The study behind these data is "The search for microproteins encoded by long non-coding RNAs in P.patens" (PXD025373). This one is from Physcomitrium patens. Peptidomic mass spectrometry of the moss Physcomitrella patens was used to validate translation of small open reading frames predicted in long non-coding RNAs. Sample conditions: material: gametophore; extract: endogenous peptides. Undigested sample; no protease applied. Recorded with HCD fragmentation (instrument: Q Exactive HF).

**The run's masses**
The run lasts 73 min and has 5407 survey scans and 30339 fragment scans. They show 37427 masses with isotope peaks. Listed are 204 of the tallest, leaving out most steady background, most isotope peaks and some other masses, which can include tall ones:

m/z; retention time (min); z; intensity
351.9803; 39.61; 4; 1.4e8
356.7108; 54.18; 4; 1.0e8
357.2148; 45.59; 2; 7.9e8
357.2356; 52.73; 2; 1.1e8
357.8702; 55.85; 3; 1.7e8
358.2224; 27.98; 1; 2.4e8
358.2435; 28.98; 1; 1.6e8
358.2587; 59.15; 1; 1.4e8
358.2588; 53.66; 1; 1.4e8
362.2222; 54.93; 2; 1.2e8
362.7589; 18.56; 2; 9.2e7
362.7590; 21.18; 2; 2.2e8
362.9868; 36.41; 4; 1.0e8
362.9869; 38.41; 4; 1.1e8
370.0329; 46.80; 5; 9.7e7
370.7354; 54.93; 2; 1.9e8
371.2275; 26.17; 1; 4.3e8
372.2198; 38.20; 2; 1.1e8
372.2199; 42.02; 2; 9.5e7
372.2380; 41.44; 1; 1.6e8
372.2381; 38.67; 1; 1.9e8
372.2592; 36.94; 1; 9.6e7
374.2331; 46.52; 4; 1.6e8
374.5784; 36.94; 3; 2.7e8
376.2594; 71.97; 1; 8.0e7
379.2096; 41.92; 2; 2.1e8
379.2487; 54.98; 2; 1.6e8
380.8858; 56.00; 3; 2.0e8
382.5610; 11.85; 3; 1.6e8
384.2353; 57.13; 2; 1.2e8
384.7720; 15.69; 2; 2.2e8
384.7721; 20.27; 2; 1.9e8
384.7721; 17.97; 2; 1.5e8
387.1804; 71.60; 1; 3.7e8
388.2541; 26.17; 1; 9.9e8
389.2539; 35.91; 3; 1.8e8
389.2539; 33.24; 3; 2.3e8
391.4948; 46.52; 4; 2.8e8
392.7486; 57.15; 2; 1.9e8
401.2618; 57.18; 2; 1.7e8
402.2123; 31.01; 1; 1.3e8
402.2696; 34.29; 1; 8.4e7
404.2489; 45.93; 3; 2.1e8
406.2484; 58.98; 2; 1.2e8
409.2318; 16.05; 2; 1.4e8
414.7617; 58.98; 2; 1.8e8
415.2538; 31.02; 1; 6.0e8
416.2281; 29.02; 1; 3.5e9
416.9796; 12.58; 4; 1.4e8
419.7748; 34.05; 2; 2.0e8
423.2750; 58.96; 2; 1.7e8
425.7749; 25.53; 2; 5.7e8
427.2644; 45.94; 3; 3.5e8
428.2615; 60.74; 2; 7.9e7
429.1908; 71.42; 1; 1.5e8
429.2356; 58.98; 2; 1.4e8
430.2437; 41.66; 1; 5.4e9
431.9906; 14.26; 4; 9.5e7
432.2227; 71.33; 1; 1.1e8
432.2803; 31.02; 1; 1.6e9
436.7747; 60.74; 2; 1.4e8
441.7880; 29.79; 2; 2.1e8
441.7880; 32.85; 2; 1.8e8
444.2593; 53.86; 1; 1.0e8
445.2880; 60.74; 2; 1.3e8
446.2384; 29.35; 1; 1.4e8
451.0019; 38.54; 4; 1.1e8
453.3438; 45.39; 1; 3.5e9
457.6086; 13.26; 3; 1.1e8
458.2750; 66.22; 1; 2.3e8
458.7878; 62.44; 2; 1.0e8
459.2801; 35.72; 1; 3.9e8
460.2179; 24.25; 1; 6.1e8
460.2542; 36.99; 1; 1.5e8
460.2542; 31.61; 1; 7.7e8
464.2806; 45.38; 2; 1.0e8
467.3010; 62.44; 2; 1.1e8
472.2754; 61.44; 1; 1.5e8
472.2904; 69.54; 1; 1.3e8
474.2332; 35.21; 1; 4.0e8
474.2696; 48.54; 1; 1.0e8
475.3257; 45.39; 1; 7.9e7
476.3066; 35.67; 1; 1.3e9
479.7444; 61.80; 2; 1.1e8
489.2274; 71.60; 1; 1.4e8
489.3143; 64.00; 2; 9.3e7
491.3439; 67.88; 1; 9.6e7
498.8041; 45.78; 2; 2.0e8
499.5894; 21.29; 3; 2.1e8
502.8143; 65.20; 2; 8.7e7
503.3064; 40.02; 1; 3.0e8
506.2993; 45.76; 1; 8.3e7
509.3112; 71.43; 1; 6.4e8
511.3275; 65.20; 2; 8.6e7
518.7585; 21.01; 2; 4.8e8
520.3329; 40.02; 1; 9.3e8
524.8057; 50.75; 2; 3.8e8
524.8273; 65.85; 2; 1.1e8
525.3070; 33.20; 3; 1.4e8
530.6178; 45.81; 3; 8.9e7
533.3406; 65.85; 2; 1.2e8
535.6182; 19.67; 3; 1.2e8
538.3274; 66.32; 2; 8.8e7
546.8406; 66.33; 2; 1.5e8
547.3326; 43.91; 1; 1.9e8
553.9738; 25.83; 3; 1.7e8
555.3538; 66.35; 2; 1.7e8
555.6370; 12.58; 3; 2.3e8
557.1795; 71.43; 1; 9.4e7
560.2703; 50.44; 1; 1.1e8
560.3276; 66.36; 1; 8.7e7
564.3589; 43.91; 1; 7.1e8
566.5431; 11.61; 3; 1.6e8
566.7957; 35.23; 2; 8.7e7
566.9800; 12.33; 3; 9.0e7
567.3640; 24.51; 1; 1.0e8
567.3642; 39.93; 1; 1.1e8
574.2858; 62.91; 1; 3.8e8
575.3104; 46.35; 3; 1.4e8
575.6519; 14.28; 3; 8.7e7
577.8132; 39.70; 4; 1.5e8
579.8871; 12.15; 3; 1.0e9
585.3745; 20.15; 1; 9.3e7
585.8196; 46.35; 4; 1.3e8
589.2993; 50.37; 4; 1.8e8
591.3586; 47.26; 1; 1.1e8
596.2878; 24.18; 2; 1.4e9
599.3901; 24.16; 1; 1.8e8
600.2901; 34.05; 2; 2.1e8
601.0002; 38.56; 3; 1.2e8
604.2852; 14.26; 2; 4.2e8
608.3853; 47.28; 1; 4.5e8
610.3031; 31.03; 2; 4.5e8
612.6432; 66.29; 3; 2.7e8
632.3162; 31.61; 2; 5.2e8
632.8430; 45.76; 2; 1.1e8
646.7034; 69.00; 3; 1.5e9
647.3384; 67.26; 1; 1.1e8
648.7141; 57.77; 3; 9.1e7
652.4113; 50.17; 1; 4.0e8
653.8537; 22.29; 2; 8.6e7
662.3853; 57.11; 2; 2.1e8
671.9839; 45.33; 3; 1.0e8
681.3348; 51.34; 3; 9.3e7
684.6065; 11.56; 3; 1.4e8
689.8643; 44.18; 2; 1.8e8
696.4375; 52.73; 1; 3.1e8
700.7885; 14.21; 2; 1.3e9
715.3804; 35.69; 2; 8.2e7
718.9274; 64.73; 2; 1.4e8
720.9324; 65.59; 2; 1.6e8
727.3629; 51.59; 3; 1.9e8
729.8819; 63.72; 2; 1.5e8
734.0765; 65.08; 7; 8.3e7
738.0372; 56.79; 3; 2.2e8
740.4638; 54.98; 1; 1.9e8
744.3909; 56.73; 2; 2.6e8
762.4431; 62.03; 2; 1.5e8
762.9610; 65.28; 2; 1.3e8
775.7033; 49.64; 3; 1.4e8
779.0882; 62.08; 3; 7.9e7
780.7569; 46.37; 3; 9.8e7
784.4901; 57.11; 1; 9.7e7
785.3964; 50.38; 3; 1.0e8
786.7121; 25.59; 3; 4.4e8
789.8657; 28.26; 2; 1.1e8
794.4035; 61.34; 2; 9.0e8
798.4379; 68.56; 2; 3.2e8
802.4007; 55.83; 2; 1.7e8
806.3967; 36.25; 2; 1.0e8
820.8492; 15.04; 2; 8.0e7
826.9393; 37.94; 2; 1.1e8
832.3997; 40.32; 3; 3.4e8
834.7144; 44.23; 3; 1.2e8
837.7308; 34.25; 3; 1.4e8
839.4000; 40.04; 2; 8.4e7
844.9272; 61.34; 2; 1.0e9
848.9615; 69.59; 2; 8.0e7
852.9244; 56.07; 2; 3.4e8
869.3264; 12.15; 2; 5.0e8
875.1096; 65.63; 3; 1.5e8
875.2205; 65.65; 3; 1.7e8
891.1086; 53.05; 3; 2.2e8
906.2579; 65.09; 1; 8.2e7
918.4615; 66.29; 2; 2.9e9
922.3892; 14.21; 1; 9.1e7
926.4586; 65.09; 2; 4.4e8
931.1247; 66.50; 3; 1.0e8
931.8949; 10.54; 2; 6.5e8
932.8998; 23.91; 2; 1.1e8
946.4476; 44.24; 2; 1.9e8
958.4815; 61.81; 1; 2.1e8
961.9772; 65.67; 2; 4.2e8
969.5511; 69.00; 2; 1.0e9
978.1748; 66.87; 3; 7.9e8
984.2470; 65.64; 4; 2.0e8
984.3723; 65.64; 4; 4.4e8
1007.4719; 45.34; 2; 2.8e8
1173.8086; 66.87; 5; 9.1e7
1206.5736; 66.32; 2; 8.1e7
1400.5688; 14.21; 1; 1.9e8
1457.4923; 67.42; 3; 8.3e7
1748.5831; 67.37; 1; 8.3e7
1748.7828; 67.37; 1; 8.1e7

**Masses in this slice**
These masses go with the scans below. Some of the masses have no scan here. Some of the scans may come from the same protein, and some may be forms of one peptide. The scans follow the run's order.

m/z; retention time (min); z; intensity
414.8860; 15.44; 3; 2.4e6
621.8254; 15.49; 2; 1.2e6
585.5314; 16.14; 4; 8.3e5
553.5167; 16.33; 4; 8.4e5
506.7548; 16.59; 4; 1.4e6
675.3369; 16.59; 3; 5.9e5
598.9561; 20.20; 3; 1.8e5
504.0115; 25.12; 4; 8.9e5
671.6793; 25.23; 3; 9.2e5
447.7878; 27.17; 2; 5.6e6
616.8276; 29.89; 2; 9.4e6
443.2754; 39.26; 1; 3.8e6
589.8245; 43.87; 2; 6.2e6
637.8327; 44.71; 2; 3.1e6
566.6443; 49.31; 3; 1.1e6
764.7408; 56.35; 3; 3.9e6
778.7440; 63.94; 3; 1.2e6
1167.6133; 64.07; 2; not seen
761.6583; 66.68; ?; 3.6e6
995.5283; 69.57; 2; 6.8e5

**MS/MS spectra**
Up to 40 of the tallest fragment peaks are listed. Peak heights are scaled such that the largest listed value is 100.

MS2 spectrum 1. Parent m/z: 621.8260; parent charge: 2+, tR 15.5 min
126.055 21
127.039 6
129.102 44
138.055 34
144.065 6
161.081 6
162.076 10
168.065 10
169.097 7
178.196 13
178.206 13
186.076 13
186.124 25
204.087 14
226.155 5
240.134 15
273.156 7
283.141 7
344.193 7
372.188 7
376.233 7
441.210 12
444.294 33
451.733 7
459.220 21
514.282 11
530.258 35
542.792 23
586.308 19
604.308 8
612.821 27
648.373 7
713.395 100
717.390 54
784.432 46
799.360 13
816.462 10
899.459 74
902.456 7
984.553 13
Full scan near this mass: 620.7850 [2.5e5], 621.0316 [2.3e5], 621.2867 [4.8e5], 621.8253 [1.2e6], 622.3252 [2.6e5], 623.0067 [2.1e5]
Annotated peaks: 444.294 (y4), 713.395 (y7), 784.432 (y8), 899.459 (y9), 514.282 (y10++), 542.792 (y11++), 586.308 (y12++), 344.193 (b4), 459.220 (b5), 530.258 (b6), 799.360 (b9), 441.210 (b5-H2O), 612.821 (precursor-H2O++), 169.097 (AP internal), 186.124 (GK internal), 273.156 (SGK internal), 372.188 (GKDA internal)
Shortlist: {"ASGKDAPGDVGLR": "99%"}

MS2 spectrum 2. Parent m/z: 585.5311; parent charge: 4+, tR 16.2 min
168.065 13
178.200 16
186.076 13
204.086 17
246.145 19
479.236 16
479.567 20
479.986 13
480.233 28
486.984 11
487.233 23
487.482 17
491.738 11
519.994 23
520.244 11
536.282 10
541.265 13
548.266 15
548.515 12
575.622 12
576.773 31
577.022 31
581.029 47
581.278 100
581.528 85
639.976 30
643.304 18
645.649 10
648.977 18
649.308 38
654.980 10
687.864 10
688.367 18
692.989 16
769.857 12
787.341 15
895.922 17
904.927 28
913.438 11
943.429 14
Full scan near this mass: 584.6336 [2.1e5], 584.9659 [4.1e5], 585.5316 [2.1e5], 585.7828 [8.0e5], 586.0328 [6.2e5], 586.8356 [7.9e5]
Annotated peaks: 246.145 (y2), 787.341 (y7), 943.429 (y9), 769.857 (y15++), 913.438 (b18++), 654.980 (b19+++), 479.236 (b9-H2O++), 904.927 (b18-NH3++), 581.029 (precursor-H2O++++), 581.278 (precursor-NH3++++), 581.528 (precursor-NH3++++ iso1)
Shortlist: {"QEGEKTKSSVANHGVDASHMIN": "90%"}

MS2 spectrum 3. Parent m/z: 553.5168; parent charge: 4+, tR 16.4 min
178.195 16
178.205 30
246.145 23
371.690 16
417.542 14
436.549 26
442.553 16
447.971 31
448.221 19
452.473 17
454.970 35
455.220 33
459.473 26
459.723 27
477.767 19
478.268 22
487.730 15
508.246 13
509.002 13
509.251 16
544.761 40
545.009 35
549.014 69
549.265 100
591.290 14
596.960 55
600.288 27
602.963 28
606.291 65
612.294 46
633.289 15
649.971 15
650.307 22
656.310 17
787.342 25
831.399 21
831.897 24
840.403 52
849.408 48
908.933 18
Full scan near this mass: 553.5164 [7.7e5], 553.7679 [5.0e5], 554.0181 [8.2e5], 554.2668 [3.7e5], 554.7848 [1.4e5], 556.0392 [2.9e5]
Compared with scan 2, the neutral mass is about 128.06 Da lighter. Recurring here: scan 2's y2 and y7. Shifted by that mass, divided by the ion's charge: scan 2's b18++ to 849.408 (b17++ here), b19+++ to 612.294 (b18+++ here).
Annotated peaks: 246.145 (y2), 787.342 (y7), 633.289 (y12++), 442.553 (b13+++), 849.408 (b17++), 612.294 (b18+++), 371.690 (b7-H2O++), 840.403 (b17-H2O++), 908.933 (b18-H2O++), 549.014 (precursor-H2O++++), 549.265 (precursor-NH3++++)
Shortlist: {"EGEKTKSSVANHGVDASHMIN": "90%"}

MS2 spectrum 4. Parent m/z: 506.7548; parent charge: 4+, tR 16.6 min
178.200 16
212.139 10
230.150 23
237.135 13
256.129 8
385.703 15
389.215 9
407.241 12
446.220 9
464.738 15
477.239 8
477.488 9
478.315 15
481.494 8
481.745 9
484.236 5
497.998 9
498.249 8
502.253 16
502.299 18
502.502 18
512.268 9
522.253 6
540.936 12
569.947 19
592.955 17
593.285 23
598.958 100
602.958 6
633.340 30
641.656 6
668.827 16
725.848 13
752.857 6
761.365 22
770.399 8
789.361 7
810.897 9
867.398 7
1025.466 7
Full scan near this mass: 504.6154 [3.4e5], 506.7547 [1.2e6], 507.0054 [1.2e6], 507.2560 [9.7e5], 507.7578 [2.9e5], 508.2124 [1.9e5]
Annotated peaks: 389.215 (y4), 502.299 (y5), 633.340 (y6), 770.399 (y7), 385.703 (y7++), 464.738 (y9++), 522.253 (y10++), 668.827 (y13++), 446.220 (y13+++), 725.848 (y14++), 484.236 (y14+++), 761.365 (y15++), 810.897 (y16++), 540.936 (y16+++), 569.947 (y17+++), 598.958 (y18+++), 641.656 (y19+++), 481.494 (y19++++), 230.150 (b2), 602.958 (b18+++), 212.139 (b2-H2O), 752.857 (b15-H2O++), 502.253 (precursor-H2O++++), 502.502 (precursor-NH3++++), 481.745 (y19++++ iso1)
Shortlist: {"TKSSVANHGVDASHMINGAK": "99%"}

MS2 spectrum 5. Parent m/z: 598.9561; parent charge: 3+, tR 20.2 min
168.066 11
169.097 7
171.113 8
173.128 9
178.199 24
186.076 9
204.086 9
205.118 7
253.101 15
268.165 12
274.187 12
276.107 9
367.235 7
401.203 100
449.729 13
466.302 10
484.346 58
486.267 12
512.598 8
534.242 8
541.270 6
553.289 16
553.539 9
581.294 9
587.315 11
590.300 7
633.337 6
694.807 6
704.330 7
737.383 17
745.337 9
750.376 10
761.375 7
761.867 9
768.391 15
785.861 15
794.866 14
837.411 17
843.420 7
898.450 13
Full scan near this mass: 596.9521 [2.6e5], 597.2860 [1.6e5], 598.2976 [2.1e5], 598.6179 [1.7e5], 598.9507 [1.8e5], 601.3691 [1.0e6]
Annotated peaks: 633.337 (y6), 761.375 (y15++)
Shortlist: {"SSVANHGVDASHMINGAK": "60%"}

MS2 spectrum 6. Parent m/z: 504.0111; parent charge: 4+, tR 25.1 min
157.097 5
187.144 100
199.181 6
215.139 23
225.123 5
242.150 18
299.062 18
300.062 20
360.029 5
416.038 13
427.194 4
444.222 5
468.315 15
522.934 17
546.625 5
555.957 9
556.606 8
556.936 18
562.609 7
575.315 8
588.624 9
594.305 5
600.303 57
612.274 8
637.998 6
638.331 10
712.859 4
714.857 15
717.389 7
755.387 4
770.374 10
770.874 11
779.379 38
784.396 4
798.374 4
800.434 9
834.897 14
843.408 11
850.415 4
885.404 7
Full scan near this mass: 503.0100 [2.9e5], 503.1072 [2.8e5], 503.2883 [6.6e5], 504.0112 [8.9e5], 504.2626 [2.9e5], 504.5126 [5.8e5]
Annotated peaks: 427.194 (y4), 612.274 (y6), 798.374 (y8), 885.404 (y9), 714.857 (y14++), 779.379 (y15++), 843.408 (y16++), 562.609 (y16+++), 600.303 (y17+++), 637.998 (y18+++), 215.139 (b2), 770.374 (y15-H2O++), 834.897 (y16-NH3++), 187.144 (a2), 157.097 (GV internal), 242.150 (LQ internal), 638.331 (y18+++ iso1), 770.874 (y15-H2O++ iso1)
Shortlist: {"TLLQEGEKTKSSVANHGVD": "99%"}

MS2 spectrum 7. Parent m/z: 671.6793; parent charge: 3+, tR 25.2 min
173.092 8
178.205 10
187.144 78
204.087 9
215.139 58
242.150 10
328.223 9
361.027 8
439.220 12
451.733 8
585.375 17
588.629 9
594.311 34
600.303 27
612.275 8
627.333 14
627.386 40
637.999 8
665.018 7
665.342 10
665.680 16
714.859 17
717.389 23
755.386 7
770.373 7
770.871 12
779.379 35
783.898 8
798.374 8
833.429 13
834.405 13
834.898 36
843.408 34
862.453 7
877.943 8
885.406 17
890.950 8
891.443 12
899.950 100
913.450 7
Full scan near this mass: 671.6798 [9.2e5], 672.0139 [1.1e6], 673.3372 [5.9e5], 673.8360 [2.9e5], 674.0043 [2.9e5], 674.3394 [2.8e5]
The same neutral mass as scan 6, at another charge and at about the same time. Shared peaks include that scan's y6, y8, y9, y14++, y15++, y16++, y17+++ and y18+++.
Annotated peaks: 612.275 (y6), 798.374 (y8), 885.406 (y9), 714.859 (y14++), 779.379 (y15++), 843.408 (y16++), 899.950 (y17++), 600.303 (y17+++), 637.999 (y18+++), 215.139 (b2), 328.223 (b3), 862.453 (b16++), 770.373 (y15-H2O++), 770.871 (y15-NH3++), 834.405 (y16-H2O++), 834.898 (y16-NH3++), 891.443 (y17-NH3++), 187.144 (a2), 665.680 (precursor-H2O+++), 242.150 (LQ internal)
Shortlist: {"TLLQEGEKTKSSVANHGVD": "99%"}

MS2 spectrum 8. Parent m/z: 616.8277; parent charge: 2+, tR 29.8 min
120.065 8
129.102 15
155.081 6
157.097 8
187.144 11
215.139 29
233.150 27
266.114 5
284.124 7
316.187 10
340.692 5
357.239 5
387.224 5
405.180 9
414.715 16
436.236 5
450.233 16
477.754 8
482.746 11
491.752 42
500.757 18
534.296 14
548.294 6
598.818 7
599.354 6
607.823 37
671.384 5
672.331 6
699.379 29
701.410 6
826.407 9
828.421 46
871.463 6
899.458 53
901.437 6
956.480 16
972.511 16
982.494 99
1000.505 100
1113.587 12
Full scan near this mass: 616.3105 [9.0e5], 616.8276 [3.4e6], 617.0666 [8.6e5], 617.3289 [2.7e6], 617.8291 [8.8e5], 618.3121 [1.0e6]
Annotated peaks: 120.065 (y1), 233.150 (y2), 157.097 (b2), 699.379 (b7), 828.421 (b8), 414.715 (b8++), 899.458 (b9), 450.233 (b9++), 1000.505 (b10), 500.757 (b10++), 1113.587 (b11), 215.139 (y2-H2O), 316.187 (y3-H2O), 387.224 (y4-H2O), 982.494 (b10-H2O), 491.752 (b10-H2O++), 548.294 (b11-H2O++), 129.102 (a2), 671.384 (a7), 871.463 (a9), 972.511 (a10), 607.823 (precursor-H2O++)
Shortlist: {"GVTREGVEATLT": "99%"}

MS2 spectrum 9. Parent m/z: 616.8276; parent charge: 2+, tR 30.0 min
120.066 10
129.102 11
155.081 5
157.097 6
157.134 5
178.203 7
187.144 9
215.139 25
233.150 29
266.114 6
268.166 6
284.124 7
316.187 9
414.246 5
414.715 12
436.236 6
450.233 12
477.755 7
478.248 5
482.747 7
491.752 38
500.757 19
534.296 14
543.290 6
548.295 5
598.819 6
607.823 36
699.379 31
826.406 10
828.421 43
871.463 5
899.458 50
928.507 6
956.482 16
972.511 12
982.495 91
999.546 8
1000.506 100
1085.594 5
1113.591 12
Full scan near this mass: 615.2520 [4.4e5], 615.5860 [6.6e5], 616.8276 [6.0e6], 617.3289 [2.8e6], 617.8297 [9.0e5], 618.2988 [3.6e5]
The same precursor as scan 8 and at about the same time. Recurring here: that scan's b8++, b9, b9++, b10, b10++, b11, y1 and y2.
Annotated peaks: 120.066 (y1), 233.150 (y2), 157.097 (b2), 414.246 (b4), 543.290 (b5), 699.379 (b7), 828.421 (b8), 414.715 (b8++), 899.458 (b9), 450.233 (b9++), 1000.506 (b10), 500.757 (b10++), 1113.591 (b11), 215.139 (y2-H2O), 316.187 (y3-H2O), 982.495 (b10-H2O), 491.752 (b10-H2O++), 548.295 (b11-H2O++), 129.102 (a2), 871.463 (a9), 972.511 (a10), 1085.594 (a11), 607.823 (precursor-H2O++)
Shortlist: {"GVTREGVEATLT": "99%"}

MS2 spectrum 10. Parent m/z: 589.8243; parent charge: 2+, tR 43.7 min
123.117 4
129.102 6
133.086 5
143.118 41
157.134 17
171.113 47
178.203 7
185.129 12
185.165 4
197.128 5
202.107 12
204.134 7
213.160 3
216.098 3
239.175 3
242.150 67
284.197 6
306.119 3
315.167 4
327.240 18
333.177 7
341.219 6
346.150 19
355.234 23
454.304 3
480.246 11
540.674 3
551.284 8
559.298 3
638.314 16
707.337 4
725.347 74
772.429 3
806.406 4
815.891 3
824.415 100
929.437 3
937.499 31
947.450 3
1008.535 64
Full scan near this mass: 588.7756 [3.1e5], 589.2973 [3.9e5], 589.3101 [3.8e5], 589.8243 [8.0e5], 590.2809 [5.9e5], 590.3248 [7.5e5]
Annotated peaks: 204.134 (y2), 333.177 (y3), 480.246 (y4), 551.284 (y5), 638.314 (y6), 725.347 (y7), 824.415 (y8), 937.499 (y9), 1008.535 (y10), 171.113 (b2), 242.150 (b3), 355.234 (b4), 454.304 (b5), 129.102 (y1-H2O), 315.167 (y3-H2O), 707.337 (y7-H2O), 806.406 (y8-H2O), 143.118 (a2), 327.240 (a4), 157.134 (AI-CO internal), 185.129 (AI internal), 185.165 (IV-CO internal), 213.160 (IV internal), 284.197 (VAI internal)
Shortlist: {"AVAIVSSAFEGK": "99%"}

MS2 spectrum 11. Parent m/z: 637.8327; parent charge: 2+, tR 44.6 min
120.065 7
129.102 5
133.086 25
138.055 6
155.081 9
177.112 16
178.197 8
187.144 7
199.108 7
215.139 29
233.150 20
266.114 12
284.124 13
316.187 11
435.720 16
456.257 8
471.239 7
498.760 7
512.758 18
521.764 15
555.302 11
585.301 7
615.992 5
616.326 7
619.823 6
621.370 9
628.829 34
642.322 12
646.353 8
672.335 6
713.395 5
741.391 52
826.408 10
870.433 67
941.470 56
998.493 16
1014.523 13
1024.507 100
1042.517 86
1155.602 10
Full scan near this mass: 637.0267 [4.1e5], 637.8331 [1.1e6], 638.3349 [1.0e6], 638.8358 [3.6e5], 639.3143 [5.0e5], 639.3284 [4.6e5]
Relative to scan 8, the neutral mass is about 42.01 Da heavier. Shared peaks include scan 8's y1 and y2. Moved by the same mass, divided by the ion's charge: that scan's b2 to 199.108, b7 to 741.391, b8 to 870.433, b8++ to 435.720, b9 to 941.470.
Annotated peaks: 120.065 (y1), 233.150 (y2), 199.108 (b2), 456.257 (b4), 585.301 (b5), 642.322 (b6), 741.391 (b7), 870.433 (b8), 435.720 (b8++), 941.470 (b9), 471.239 (b9++), 1042.517 (b10), 521.764 (b10++), 1155.602 (b11), 215.139 (y2-H2O), 316.187 (y3-H2O), 1024.507 (b10-H2O), 512.758 (b10-H2O++), 713.395 (a7), 1014.523 (a10), 628.829 (precursor-H2O++)
Shortlist: {"[Acetyl]-GVTREGVEATLT": "99%"}

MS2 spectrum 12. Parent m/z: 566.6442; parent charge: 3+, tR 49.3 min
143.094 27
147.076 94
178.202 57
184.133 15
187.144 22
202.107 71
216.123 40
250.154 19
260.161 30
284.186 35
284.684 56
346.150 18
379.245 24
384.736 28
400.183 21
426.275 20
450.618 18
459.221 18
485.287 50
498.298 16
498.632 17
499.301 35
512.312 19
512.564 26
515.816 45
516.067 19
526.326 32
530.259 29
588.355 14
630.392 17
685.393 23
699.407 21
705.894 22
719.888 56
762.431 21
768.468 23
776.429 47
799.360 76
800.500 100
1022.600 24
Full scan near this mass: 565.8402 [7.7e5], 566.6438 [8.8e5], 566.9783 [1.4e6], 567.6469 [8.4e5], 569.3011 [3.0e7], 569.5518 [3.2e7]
Compared with scan 1, this peptide measures about 455.27 Da heavier. Shared peaks include that scan's b5, b6 and b9.
Annotated peaks: 147.076 (y1), 260.161 (y2), 630.392 (y5), 800.500 (y7), 459.221 (b5), 530.259 (b6), 799.360 (b9), 400.183 (b9++), 719.888 (b15++), 776.429 (b16++)
Shortlist: {"ASGKDAPGDVGLRTLLQ": "90%"}

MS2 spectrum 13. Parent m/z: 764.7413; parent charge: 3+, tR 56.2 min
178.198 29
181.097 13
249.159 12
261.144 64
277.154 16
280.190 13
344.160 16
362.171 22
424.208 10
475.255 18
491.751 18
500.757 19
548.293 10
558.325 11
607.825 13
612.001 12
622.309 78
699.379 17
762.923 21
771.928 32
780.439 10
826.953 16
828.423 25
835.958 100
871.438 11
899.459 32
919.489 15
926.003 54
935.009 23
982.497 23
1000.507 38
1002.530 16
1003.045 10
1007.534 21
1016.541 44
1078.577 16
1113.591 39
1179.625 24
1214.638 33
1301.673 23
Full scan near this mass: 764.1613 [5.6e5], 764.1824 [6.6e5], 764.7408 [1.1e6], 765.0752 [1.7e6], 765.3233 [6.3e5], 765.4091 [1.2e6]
Compared with scan 8, this peptide measures about 1059.56 Da heavier. The peaks in common include that scan's b7, b8, b9, b10, b10++ and b11. Shifted by that mass: that scan's y1 to 1179.625 (y10 here).
Annotated peaks: 261.144 (y2), 424.208 (y3), 622.309 (y5), 1078.577 (y9), 1179.625 (y10), 699.379 (b7), 828.423 (b8), 899.459 (b9), 1000.507 (b10), 500.757 (b10++), 1113.591 (b11), 1214.638 (b12), 607.825 (b12++), 1301.673 (b13), 771.928 (b15++), 835.958 (b16++), 935.009 (b18++), 1016.541 (b19++), 982.497 (b10-H2O), 491.751 (b10-H2O++), 548.293 (b11-H2O++), 762.923 (b15-H2O++), 826.953 (b16-H2O++), 926.003 (b18-H2O++), 1007.534 (b19-H2O++), 249.159 (YL-CO internal), 277.154 (YL internal), 344.160 (PTY-H2O internal), 362.171 (PTY internal), 475.255 (PTYL internal)
Shortlist: {"GVTREGVEATLTSKLQPTYLE": "99%"}

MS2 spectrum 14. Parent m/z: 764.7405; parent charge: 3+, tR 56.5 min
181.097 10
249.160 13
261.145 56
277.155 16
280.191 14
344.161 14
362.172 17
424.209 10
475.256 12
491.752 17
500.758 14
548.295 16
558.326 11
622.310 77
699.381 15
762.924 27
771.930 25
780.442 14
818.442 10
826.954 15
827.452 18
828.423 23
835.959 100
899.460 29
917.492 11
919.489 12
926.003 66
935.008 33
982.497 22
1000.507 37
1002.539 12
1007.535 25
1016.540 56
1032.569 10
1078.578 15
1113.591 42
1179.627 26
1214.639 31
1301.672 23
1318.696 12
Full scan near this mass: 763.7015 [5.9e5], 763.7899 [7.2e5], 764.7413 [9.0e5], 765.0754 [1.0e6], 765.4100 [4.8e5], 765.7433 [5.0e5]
Same precursor as scan 13 and at about the same time. Recurring here: that scan's b16++, b18++, b19++, y2, y3, y5, y9 and y10.
Annotated peaks: 261.145 (y2), 424.209 (y3), 622.310 (y5), 1078.578 (y9), 1179.627 (y10), 699.381 (b7), 828.423 (b8), 899.460 (b9), 1000.507 (b10), 500.758 (b10++), 1113.591 (b11), 1214.639 (b12), 1301.672 (b13), 771.930 (b15++), 835.959 (b16++), 935.008 (b18++), 1016.540 (b19++), 982.497 (b10-H2O), 491.752 (b10-H2O++), 548.295 (b11-H2O++), 762.924 (b15-H2O++), 826.954 (b16-H2O++), 827.452 (b16-NH3++), 926.003 (b18-H2O++), 1007.535 (b19-H2O++), 249.160 (YL-CO internal), 277.155 (YL internal), 344.161 (PTY-H2O internal), 362.172 (PTY internal), 475.256 (PTYL internal)
Shortlist: {"GVTREGVEATLTSKLQPTYLE": "99%"}

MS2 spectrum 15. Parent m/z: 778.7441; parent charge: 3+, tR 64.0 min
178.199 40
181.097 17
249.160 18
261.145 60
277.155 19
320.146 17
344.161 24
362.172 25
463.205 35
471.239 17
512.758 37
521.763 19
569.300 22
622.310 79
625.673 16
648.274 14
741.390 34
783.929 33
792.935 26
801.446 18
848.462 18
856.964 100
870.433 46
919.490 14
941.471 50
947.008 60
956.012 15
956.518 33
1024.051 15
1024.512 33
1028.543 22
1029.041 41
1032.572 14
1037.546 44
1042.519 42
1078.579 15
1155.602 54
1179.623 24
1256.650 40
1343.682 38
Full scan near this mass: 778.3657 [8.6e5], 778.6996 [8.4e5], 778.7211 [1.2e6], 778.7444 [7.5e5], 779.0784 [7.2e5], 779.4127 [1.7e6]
Compared with scan 13, the neutral mass is about 42.01 Da heavier. Recurring here: that scan's y2, y5, y9 and y10. Shifted by that mass, divided by the ion's charge: that scan's b7 to 741.390, b8 to 870.433, b9 to 941.471, b10 to 1042.519, b10++ to 521.763.
Annotated peaks: 261.145 (y2), 622.310 (y5), 1078.579 (y9), 1179.623 (y10), 741.390 (b7), 870.433 (b8), 941.471 (b9), 471.239 (b9++), 1042.519 (b10), 521.763 (b10++), 1155.602 (b11), 1256.650 (b12), 1343.682 (b13), 792.935 (b15++), 856.964 (b16++), 956.012 (b18++), 1037.546 (b19++), 181.097 (b2-H2O), 1024.512 (b10-H2O), 512.758 (b10-H2O++), 569.300 (b11-H2O++), 783.929 (b15-H2O++), 947.008 (b18-H2O++), 1028.543 (b19-H2O++), 1029.041 (b19-NH3++), 249.160 (YL-CO internal), 277.155 (YL internal), 344.161 (PTY-H2O internal), 362.172 (PTY internal), 956.518 (b18++ iso1)
Shortlist: {"[Acetyl]-GVTREGVEATLTSKLQPTYLE": "99%"}

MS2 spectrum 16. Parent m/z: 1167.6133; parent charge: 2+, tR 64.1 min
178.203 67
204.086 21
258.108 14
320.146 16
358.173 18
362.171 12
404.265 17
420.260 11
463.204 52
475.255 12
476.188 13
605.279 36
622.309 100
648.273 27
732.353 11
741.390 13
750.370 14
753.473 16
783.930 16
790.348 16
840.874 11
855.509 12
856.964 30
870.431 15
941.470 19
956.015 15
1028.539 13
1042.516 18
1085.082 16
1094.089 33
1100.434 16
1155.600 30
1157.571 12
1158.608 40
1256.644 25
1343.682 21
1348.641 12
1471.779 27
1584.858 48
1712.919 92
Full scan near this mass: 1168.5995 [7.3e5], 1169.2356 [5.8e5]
The same neutral mass as scan 15, in a different charge state and at about the same time. The peaks in common include scan 15's b9, b10, b11, b12, b13, b16++, b18++ and y5.
Annotated peaks: 622.309 (y5), 750.370 (y6), 741.390 (b7), 870.431 (b8), 941.470 (b9), 1042.516 (b10), 1155.600 (b11), 1256.644 (b12), 1343.682 (b13), 1471.779 (b14), 1584.858 (b15), 1712.919 (b16), 856.964 (b16++), 956.015 (b18++), 1094.089 (b20++), 732.353 (y6-H2O), 783.930 (b15-H2O++), 1028.539 (b19-H2O++), 1085.082 (b20-H2O++), 1158.608 (precursor-H2O++), 362.171 (PTY internal), 475.255 (PTYL internal)
Shortlist: {"[Acetyl]-GVTREGVEATLTSKLQPTYLE": "99%"}

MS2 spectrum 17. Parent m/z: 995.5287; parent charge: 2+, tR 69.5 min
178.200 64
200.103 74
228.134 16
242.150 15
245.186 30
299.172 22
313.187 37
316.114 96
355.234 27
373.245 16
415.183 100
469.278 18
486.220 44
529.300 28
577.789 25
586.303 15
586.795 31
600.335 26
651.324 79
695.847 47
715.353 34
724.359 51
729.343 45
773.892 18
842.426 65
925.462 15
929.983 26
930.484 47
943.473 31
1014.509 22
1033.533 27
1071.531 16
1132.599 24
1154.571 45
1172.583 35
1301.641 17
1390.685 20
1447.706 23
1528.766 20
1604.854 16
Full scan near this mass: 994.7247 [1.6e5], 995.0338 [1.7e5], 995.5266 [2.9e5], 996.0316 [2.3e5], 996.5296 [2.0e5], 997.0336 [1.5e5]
Annotated peaks: 245.186 (y2), 373.245 (y3), 316.114 (b3), 415.183 (b4), 486.220 (b5), 729.343 (b7), 842.426 (b8), 943.473 (b9), 1014.509 (b10), 1071.531 (b11), 1172.583 (b12), 586.795 (b12++), 1390.685 (b14), 695.847 (b14++), 1447.706 (b15), 724.359 (b15++), 773.892 (b16++), 929.983 (b19++), 355.234 (y3-H2O), 925.462 (b9-H2O), 1154.571 (b12-H2O), 577.789 (b12-H2O++), 1301.641 (b13-H2O), 651.324 (b13-H2O++), 715.353 (b15-H2O++), 1528.766 (b16-H2O), 200.103 (AQ internal), 228.134 (AGV internal), 242.150 (QL internal), 299.172 (VAQ internal), 313.187 (AQL internal), 930.484 (b19++ iso1)
Shortlist: {"[Acetyl]-SDAVAKDLTAGTFAGVAQLL": "99%"}

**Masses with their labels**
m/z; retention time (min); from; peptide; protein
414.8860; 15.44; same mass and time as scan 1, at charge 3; ASGKDAPGDVGLR; Uncharacterized protein (A0A2K1I9U6)
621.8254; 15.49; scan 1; ASGKDAPGDVGLR; Uncharacterized protein (A0A2K1I9U6)
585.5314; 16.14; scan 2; QEGEKTKSSVANHGVDASHMIN; Uncharacterized protein (A0A2K1I9U6)
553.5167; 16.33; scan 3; EGEKTKSSVANHGVDASHMIN; Uncharacterized protein (A0A2K1I9U6)
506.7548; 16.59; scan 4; TKSSVANHGVDASHMINGAK; Uncharacterized protein (A0A2K1I9U6)
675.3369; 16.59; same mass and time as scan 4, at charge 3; TKSSVANHGVDASHMINGAK; Uncharacterized protein (A0A2K1I9U6)
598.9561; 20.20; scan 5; SSVANHGVDASHMINGAK (uncertain); Uncharacterized protein (A0A2K1I9U6), if the peptide is right
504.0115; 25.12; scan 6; TLLQEGEKTKSSVANHGVD; Uncharacterized protein (A0A2K1I9U6)
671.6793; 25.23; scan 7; TLLQEGEKTKSSVANHGVD; Uncharacterized protein (A0A2K1I9U6)
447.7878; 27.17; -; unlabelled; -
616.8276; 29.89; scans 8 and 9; GVTREGVEATLT; Bola-like protein (A0A2K1KNL4)
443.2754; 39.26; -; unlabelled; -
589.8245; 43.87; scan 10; AVAIVSSAFEGK; Bola-like protein (A0A2K1KNL4)
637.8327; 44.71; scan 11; [Acetyl]-GVTREGVEATLT; Bola-like protein (A0A2K1KNL4)
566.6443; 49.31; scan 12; ASGKDAPGDVGLRTLLQ; Uncharacterized protein (A0A2K1I9U6)
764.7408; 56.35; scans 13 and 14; GVTREGVEATLTSKLQPTYLE; Bola-like protein (A0A2K1KNL4)
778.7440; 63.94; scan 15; [Acetyl]-GVTREGVEATLTSKLQPTYLE; Bola-like protein (A0A2K1KNL4)
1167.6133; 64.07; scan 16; [Acetyl]-GVTREGVEATLTSKLQPTYLE; Bola-like protein (A0A2K1KNL4)
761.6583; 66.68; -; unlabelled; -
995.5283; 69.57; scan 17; [Acetyl]-SDAVAKDLTAGTFAGVAQLL; Mitochondrial carnitine/acylcarnitine carrier-like protein (A0A2K1IRF6)

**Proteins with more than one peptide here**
- Scans 1, 2, 3, 4, 6, 7 and 12: 6 peptides of Uncharacterized protein (PHYPA_027219, A0A2K1I9U6). These scans cover residues 151-191 of its 191 residues. Scan 5 may belong here too.
- Scans 8, 9, 10, 11, 13, 14, 15 and 16: 3 peptides of Bola-like protein (LOC112281802, A0A2K1KNL4). These scans cover residues 2-22 and 35-46 of its 105 residues.